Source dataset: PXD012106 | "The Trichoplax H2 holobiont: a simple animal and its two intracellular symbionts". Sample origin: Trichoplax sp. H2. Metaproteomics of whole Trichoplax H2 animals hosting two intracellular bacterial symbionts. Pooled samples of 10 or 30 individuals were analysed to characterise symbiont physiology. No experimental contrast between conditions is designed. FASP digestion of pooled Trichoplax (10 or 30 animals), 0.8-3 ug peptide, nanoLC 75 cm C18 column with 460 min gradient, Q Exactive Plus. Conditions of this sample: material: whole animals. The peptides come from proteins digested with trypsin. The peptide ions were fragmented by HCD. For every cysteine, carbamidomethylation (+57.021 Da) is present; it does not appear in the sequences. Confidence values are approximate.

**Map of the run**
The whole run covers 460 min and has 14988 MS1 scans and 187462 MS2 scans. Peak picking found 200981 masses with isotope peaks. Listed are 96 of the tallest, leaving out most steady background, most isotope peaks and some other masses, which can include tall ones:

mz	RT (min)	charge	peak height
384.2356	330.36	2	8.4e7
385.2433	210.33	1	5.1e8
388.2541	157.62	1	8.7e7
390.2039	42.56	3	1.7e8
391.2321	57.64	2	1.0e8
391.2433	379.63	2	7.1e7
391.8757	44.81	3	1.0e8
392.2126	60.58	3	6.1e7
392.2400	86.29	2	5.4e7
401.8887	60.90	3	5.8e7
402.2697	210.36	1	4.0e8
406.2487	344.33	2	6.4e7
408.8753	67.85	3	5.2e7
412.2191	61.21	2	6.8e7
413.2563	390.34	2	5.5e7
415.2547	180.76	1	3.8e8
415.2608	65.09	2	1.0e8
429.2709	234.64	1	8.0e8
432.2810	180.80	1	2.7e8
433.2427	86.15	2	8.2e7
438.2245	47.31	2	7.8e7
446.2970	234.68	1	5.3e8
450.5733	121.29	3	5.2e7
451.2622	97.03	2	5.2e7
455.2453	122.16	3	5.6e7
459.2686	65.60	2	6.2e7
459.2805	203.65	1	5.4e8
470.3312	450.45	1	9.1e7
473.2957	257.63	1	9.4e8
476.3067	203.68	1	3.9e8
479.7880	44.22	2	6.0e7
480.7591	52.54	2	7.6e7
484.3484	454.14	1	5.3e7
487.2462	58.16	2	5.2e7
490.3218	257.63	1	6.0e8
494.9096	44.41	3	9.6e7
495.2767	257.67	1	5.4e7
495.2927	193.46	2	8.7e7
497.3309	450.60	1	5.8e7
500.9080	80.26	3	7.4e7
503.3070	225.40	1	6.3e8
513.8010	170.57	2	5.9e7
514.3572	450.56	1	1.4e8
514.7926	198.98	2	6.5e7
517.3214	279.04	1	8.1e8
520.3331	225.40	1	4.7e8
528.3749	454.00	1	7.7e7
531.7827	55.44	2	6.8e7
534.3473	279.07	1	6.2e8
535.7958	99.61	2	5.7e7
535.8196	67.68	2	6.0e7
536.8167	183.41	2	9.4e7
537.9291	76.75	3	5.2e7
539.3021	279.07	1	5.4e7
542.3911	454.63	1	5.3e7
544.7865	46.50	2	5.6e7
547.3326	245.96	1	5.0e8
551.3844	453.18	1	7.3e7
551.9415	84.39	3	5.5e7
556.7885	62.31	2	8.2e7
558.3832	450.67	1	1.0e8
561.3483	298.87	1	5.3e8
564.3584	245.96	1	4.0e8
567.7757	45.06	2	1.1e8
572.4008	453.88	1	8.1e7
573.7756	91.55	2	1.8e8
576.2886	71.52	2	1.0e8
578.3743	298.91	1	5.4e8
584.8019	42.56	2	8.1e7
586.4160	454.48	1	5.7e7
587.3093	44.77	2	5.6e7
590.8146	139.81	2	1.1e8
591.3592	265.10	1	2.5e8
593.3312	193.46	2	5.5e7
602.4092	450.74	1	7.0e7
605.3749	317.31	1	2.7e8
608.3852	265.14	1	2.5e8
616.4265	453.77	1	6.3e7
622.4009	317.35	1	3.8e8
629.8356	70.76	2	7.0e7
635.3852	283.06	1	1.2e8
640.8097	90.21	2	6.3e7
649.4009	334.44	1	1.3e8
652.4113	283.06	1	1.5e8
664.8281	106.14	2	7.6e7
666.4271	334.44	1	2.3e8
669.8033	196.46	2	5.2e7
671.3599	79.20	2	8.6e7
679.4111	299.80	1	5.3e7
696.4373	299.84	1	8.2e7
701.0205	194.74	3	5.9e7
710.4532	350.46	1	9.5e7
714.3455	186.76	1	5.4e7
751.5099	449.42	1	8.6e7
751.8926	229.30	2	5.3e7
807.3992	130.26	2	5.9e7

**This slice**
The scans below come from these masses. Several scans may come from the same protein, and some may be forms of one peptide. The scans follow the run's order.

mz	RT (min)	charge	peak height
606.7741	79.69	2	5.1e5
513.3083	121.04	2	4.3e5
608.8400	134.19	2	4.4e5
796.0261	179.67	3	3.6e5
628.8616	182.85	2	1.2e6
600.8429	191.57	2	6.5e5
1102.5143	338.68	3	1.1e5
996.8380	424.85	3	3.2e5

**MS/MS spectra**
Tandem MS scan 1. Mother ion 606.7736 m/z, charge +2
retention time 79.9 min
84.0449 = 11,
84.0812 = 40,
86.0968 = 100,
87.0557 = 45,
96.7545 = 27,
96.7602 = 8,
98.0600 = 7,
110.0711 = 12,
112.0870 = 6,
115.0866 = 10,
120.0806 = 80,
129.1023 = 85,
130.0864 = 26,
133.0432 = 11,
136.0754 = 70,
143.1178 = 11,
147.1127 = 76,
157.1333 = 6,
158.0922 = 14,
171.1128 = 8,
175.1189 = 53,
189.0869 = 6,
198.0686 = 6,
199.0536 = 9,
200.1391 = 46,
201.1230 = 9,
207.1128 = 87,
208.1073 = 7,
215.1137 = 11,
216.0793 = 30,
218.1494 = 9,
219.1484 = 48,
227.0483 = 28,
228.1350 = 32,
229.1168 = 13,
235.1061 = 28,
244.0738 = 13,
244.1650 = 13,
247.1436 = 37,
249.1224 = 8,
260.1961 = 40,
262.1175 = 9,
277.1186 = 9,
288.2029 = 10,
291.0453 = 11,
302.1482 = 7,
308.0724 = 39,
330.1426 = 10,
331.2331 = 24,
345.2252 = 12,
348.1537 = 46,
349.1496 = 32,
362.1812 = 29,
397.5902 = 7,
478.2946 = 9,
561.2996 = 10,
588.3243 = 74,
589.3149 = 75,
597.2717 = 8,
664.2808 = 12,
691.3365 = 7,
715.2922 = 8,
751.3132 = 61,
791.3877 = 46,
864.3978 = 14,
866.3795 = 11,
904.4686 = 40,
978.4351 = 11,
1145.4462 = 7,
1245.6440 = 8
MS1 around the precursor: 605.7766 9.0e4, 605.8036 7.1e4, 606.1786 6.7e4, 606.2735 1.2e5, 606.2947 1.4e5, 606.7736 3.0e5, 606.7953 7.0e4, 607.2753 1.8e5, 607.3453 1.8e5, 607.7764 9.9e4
Rank 1: SFNLSTNNCR (confident)
Ion assignments: 86.0968 is Imm-L/I; 87.0557 is Imm-N; 112.0870 is Imm-R-NH3; 120.0806 is Imm-F; 133.0432 is Imm-C(cam); 158.0922 is y(1)-NH3+; 175.1189 is y(1)+; 207.1128 is a(2)+; 235.1061 is b(2)+; 330.1426 is int TNN; 349.1496 is b(3)+; 664.2808 is y(5)+; 751.3132 is y(6)+; 864.3978 is y(7)+; 978.4351 is y(8)+

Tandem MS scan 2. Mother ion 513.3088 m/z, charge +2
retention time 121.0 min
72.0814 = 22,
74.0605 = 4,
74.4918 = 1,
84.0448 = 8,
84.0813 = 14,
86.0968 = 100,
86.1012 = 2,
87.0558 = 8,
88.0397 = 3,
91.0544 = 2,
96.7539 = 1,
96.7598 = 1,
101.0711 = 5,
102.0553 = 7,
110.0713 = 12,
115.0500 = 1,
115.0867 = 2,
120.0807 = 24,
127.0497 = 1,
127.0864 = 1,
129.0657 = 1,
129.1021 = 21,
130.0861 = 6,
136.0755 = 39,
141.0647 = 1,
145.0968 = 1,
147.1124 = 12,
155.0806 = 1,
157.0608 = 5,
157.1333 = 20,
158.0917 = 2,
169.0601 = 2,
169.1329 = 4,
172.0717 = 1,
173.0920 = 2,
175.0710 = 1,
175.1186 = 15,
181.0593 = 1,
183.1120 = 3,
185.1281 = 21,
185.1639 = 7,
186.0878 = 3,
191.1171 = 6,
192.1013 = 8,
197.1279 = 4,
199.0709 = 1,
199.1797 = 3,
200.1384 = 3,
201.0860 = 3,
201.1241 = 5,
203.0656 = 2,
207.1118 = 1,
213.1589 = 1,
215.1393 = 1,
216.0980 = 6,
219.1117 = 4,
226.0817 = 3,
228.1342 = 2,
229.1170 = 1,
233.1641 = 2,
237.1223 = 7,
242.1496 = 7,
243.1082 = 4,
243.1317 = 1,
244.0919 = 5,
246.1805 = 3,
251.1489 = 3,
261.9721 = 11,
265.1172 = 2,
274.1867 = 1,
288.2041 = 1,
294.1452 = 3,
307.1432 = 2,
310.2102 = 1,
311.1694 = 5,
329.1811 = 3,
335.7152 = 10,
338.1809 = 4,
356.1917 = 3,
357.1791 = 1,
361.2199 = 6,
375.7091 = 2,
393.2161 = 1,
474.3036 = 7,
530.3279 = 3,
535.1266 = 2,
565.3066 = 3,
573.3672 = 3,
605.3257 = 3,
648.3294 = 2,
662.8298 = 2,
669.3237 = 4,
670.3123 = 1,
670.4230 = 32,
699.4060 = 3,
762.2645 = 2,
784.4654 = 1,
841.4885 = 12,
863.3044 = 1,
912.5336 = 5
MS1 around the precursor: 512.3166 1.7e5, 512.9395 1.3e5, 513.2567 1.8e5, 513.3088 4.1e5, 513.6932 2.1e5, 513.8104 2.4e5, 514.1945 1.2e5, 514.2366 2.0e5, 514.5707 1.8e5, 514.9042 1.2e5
Rank 1: IAGNPVISVR (confident)
Ion assignments: 72.0814 is Imm-V; 86.0968 is Imm-L/I; 87.0558 is Imm-N; 101.0711 is int AG-CO; 129.0657 is int AG; 157.1333 is a(2)+; 158.0917 is y(1)-NH3+; 169.1329 is int PV-CO; 172.0717 is int GN; 175.1186 is y(1)+; 183.1120 is int IS-H2O; 185.1281 is b(2)+; 185.1639 is int VI-CO; 197.1279 is int PV; 201.1241 is int IS; 213.1589 is int VI; 242.1496 is b(3)+; 243.1082 is int AGN; 274.1867 is y(2)+; 310.2102 is int PVI; 311.1694 is int NPV; 335.7152 is y(6)++; 338.1809 is b(4)-H2O+; 356.1917 is b(4)+; 361.2199 is y(3)+; 474.3036 is y(4)+; 573.3672 is y(5)+; 670.4230 is y(6)+; 784.4654 is y(7)+; 841.4885 is y(8)+

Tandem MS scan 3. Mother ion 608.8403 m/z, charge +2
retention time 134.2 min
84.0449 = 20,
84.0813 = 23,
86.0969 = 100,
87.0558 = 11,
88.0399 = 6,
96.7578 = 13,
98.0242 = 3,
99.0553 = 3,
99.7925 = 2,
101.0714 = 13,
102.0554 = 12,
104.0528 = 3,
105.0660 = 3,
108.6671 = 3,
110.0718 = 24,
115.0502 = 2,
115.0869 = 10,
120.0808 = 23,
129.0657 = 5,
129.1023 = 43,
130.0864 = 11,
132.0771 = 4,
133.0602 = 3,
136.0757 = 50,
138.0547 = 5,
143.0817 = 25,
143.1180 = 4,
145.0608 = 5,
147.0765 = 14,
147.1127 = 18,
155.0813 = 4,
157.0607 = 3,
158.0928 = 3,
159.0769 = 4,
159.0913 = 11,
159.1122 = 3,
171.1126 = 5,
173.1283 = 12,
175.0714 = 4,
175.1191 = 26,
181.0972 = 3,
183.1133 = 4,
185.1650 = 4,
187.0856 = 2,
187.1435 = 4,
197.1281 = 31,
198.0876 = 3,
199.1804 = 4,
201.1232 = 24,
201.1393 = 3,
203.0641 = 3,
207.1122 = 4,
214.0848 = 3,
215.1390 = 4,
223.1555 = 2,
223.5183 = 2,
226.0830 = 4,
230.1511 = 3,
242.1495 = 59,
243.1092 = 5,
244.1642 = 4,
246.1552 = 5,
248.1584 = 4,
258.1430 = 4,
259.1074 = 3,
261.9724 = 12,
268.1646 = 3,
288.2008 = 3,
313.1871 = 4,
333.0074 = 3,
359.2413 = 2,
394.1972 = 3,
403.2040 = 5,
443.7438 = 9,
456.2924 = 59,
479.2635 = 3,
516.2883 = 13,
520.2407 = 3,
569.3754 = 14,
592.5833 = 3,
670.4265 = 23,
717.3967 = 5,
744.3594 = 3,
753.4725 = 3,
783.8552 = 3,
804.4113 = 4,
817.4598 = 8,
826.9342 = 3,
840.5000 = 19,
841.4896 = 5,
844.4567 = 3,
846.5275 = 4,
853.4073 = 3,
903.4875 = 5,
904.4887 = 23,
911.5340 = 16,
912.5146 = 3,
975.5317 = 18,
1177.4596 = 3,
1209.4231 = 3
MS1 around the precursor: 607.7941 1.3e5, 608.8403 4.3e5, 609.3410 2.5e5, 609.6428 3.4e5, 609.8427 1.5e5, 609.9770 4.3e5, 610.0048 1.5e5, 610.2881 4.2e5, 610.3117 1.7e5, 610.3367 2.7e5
Rank 1: AAVASM[Oxidation]TLPIAR (confident)
Ion assignments: 86.0969 is Imm-L/I; 104.0528 is Imm-M; 115.0869 is a(2)+; 143.0817 is b(2)+; 158.0928 is y(1)-NH3+; 175.1191 is y(1)+; 242.1495 is b(3)+; 246.1552 is y(2)+; 258.1430 is int VAS; 313.1871 is b(4)+; 359.2413 is y(3)+; 443.7438 is y(8)-H2O++; 456.2924 is y(4)+; 479.2635 is y(9)-H2O++; 569.3754 is y(5)+; 670.4265 is y(6)+; 817.4598 is y(7)+; 904.4887 is y(8)+; 911.5340 is y(9)-CH4SO+; 975.5317 is y(9)+

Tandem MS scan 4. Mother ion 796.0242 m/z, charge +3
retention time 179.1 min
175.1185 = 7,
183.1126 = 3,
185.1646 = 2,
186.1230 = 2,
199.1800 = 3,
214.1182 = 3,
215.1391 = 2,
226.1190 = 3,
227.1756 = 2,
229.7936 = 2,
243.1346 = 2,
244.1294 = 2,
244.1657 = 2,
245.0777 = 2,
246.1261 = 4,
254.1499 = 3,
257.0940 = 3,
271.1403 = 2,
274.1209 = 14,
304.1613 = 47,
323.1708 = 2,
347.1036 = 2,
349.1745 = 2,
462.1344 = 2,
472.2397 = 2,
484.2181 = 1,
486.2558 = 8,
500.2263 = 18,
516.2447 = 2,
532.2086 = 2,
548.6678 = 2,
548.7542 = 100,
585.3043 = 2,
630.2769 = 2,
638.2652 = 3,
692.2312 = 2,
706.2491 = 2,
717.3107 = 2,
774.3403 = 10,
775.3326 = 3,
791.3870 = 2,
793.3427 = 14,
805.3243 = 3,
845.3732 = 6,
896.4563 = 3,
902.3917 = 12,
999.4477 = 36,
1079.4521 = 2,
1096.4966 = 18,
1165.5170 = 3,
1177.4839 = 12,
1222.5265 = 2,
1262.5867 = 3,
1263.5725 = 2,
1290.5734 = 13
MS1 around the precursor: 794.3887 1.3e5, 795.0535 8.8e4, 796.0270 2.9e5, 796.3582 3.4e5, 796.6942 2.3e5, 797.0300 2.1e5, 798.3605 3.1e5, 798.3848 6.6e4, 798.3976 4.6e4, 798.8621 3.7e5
Rank 1: LCADDMVKDELPPGAGSNPDER (confident)
Ion assignments: 175.1185 is y(1)+; 215.1391 is int EL-CO; 226.1190 is int PGA; 243.1346 is int EL; 244.1294 is int KD; 245.0777 is int DE; 246.1261 is a(2)+; 274.1209 is b(2)+; 304.1613 is y(2)+; 323.1708 is int PPGA; 347.1036 is int CAD; 472.2397 is int VKDE; 486.2558 is int KDEL; 500.2263 is y(10)++; 516.2447 is y(4)+; 548.7542 is y(11)++; 630.2769 is y(5)+; 706.2491 is b(6)+; 717.3107 is y(6)+; 774.3403 is y(7)+; 791.3870 is y(15)++; 805.3243 is b(7)+; 845.3732 is y(8)+; 902.3917 is y(9)+; 999.4477 is y(10)+; 1096.4966 is y(11)+; 1177.4839 is b(10)+; 1290.5734 is b(11)+

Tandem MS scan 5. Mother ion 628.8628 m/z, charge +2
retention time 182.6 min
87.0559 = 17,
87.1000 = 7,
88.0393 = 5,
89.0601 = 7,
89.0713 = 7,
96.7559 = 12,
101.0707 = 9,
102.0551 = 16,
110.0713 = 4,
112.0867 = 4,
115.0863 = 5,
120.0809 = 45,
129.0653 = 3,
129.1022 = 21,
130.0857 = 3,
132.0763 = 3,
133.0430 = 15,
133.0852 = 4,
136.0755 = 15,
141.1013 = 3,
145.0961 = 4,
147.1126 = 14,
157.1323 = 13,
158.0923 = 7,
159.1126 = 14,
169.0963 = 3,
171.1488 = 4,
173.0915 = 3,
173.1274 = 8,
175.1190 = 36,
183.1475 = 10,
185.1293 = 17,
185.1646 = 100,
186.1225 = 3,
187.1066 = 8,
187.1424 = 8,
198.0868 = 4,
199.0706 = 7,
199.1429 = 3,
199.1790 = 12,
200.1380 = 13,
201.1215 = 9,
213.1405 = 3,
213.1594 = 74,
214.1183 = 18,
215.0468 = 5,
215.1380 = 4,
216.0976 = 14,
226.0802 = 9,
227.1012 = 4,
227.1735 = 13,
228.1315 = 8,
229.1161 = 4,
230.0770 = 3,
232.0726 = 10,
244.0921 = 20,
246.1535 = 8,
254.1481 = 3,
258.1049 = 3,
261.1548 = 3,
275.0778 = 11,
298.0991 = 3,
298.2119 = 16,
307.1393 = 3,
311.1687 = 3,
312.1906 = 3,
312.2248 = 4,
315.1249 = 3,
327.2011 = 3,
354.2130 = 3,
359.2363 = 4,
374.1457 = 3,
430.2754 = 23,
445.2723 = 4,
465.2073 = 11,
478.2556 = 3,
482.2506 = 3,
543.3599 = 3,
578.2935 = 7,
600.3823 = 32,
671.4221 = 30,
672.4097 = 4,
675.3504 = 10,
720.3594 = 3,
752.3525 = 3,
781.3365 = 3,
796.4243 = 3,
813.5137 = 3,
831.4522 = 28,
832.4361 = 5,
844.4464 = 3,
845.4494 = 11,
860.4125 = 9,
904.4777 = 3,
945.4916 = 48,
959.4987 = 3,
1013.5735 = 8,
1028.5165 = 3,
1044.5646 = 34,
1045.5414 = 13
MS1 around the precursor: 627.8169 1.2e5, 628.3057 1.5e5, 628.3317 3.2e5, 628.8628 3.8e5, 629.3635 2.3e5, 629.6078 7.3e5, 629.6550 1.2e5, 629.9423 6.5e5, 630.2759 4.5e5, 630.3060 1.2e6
Rank 1: LVVNCAGIALAR (confident)
Ion assignments: 87.0559 is Imm-N; 112.0867 is Imm-R-NH3; 133.0430 is Imm-C(cam); 158.0923 is y(1)-NH3+; 175.1190 is y(1)+; 185.1646 is a(2)+; 213.1594 is b(2)+; 246.1535 is y(2)+; 298.2119 is int IAL; 312.2248 is b(3)+; 359.2363 is y(3)+; 374.1457 is int VNC; 430.2754 is y(4)+; 543.3599 is y(5)+; 600.3823 is y(6)+; 671.4221 is y(7)+; 831.4522 is y(8)+; 945.4916 is y(9)+; 1044.5646 is y(10)+

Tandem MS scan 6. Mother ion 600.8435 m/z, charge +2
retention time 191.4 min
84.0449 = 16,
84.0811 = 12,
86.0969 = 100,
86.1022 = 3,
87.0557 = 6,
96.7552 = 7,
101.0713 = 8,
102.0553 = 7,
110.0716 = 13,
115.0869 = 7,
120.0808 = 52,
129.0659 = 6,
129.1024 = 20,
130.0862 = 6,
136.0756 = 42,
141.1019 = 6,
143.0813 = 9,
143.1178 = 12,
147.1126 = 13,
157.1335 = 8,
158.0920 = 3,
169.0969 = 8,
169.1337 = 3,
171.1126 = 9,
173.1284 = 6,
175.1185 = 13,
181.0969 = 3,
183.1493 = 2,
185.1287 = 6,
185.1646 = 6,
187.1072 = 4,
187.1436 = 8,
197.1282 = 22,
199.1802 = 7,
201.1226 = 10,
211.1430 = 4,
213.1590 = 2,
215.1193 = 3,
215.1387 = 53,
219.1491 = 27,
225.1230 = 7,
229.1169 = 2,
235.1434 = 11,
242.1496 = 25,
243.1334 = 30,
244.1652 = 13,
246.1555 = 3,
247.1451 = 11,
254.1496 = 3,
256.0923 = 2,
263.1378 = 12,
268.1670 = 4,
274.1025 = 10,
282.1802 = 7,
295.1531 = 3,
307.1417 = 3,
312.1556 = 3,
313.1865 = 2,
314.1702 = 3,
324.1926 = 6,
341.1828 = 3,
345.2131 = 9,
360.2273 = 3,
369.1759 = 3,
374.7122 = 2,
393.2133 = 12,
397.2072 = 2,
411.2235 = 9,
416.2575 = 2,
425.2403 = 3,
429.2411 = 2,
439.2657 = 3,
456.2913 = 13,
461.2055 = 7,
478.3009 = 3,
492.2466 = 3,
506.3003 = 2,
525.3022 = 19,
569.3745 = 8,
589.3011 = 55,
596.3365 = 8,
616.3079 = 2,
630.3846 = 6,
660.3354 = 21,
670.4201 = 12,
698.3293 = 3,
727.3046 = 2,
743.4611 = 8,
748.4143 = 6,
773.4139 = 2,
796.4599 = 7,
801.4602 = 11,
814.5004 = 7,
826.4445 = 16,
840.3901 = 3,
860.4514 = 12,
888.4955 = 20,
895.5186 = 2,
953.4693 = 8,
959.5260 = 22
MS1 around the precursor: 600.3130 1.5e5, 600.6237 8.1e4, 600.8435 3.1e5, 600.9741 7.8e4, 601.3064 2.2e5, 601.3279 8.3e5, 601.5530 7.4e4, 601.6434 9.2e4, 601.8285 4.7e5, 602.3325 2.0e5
Against scan 3, this peptide measures about 15.99 Da lighter. Shared peaks include that scan's b(2)+, b(3)+, b(4)+, y(1)+, y(2)+, y(4)+, y(5)+ and y(6)+. Shifted by that mass: scan 3's y(7)+ to 801.4602, y(8)+ to 888.4955, y(9)+ to 959.5260.
Rank 1: AAVASMTLPIAR (confident)
Ion assignments: 86.0969 is Imm-L/I; 115.0869 is a(2)+; 143.0813 is b(2)+; 158.0920 is y(1)-NH3+; 175.1185 is y(1)+; 242.1496 is b(3)+; 246.1555 is y(2)+; 282.1802 is int PIA; 313.1865 is b(4)+; 439.2657 is y(4)-NH3+; 456.2913 is y(4)+; 569.3745 is y(5)+; 670.4201 is y(6)+; 801.4602 is y(7)+; 888.4955 is y(8)+; 959.5260 is y(9)+
Likely co-fragmented peptide: EIVSLAPPTM[Oxidation]K (2+, m/z 601.33): 147.1126 is y(1)+; 243.1334 is b(2)+; 492.2466 is y(4)+; 589.3011 is y(5)+; 660.3354 is y(6)+; 860.4514 is y(8)+

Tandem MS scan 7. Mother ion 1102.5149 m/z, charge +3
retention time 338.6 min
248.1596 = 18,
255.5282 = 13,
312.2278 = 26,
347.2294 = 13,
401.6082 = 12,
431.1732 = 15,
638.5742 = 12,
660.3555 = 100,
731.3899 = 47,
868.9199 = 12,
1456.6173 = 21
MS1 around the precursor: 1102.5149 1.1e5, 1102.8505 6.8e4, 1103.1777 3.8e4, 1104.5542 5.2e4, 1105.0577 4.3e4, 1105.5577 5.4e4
Rank 1: VVIMDLPNSHGAATAEEIGSNCCFAPTDVTK with an M+1 precursor (tentative)
Ion assignments: 248.1596 is y(2)+; 312.2278 is b(3)+; 347.2294 is y(3)+; 431.1732 is int TAEE; 660.3555 is y(6)+; 731.3899 is y(7)+; 1456.6173 is y(13)+

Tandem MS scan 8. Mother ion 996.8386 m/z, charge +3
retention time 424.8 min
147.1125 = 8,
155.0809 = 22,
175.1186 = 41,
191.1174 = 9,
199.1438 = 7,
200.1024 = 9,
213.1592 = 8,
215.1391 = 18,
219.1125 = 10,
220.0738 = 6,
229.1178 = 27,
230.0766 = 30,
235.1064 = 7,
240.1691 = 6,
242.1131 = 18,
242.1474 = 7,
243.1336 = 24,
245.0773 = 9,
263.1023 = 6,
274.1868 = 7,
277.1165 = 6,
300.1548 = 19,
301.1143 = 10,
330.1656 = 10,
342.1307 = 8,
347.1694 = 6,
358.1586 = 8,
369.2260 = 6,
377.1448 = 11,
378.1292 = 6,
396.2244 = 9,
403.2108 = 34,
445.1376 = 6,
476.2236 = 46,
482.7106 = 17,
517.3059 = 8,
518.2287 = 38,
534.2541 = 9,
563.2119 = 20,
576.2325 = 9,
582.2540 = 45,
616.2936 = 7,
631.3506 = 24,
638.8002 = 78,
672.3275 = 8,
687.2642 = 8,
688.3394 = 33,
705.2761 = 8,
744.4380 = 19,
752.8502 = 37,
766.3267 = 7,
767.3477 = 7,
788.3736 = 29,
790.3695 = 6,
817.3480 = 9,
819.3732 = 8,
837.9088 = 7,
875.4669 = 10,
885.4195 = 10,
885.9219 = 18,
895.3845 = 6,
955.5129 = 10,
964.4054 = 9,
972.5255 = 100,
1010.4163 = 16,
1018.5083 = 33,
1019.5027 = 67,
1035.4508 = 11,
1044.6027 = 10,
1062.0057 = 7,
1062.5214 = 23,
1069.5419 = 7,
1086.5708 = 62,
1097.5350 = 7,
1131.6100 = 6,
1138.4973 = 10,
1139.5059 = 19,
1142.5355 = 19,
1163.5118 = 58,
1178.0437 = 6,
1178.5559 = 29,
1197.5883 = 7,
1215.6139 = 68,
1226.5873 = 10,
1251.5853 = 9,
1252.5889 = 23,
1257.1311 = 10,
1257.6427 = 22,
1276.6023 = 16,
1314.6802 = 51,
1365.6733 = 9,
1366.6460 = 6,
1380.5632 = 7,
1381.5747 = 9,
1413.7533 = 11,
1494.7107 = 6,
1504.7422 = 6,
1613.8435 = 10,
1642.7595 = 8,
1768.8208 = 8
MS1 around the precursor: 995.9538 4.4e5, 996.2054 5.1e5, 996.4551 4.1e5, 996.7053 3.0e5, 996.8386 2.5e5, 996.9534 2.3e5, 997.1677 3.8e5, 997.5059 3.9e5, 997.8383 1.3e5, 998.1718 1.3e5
Rank 1: RFGDPDEFAQLVEAVVENPMLNGSVVR (confident)
Ion assignments: 175.1186 is y(1)+; 191.1174 is int FA-CO; 199.1438 is int VV; 200.1024 is int AQ; 213.1592 is int LV; 219.1125 is int FA; 229.1178 is int VE; 242.1474 is int QL; 245.0773 is int DE; 274.1868 is y(2)+; 277.1165 is int EF; 300.1548 is int VEA; 342.1307 is int PDE; 347.1694 is int FAQ; 476.2236 is b(4)+; 482.7106 is b(8)++; 517.3059 is y(5)+; 518.2287 is b(9)++; 582.2540 is b(10)++; 631.3506 is y(6)+; 638.8002 is b(11)++; 688.3394 is b(12)++; 744.4380 is y(7)+; 752.8502 is b(13)++; 788.3736 is b(14)++; 817.3480 is b(7)+; 837.9088 is b(15)++; 875.4669 is y(8)+; 955.5129 is y(9)-NH3+; 964.4054 is b(8)+; 972.5255 is y(9)+; 1035.4508 is b(9)+; 1069.5419 is y(10)-NH3+; 1086.5708 is y(10)+; 1163.5118 is b(10)+; 1197.5883 is y(11)-H2O+; 1215.6139 is y(11)+; 1257.1311 is y(23)++; 1257.6427 is y(23)++ 13C; 1276.6023 is b(11)+; 1314.6802 is y(12)+; 1413.7533 is y(13)+; 1613.8435 is y(15)+
Likely co-fragmented peptide: LESMDEIANDFDVFACSPGLGAFELLKDETMMPMR (4+, m/z 995.70): 243.1336 is b(2)+; 330.1656 is b(3)+; 403.2108 is y(3)+; 534.2541 is y(4)+; 576.2325 is b(5)+; 705.2761 is b(6)+; 895.3845 is y(7)+; 1138.4973 is y(9)+; 1251.5853 is y(10)+; 1380.5632 is b(12)+

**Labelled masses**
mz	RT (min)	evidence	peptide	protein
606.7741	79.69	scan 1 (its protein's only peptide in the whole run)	SFNLSTNNCR	Abasic site processing protein HMCES (B3RVM1) (rests on one peptide)
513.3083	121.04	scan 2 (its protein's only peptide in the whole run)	IAGNPVISVR	Sodium/nucleoside cotransporter (B3RUT9) (rests on one peptide)
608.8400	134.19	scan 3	AAVASM[Oxidation]TLPIAR	3-hydroxyacyl-CoA dehydrogenase type-2 (B3SD51)
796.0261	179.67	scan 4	LCADDMVKDELPPGAGSNPDER	3-hydroxyacyl-CoA dehydrogenase type-2 (B3SD51)
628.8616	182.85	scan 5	LVVNCAGIALAR	3-hydroxyacyl-CoA dehydrogenase type-2 (B3SD51)
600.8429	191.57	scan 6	AAVASMTLPIAR	3-hydroxyacyl-CoA dehydrogenase type-2 (B3SD51)
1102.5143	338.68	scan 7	VVIMDLPNSHGAATAEEIGSNCCFAPTDVTK with an M+1 precursor (uncertain)	3-hydroxyacyl-CoA dehydrogenase type-2 (B3SD51), if the peptide is right
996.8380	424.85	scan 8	RFGDPDEFAQLVEAVVENPMLNGSVVR	3-hydroxyacyl-CoA dehydrogenase type-2 (B3SD51)

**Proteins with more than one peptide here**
- Scans 3, 4, 5, 6 and 8: 4 peptides of 3-hydroxyacyl-CoA dehydrogenase type-2 (TRIADDRAFT_51183, B3SD51, Trichoplax adhaerens). These scans cover residues 83-94, 125-146, 172-183 and 226-252 of its 260 residues. Scan 7 may belong here too.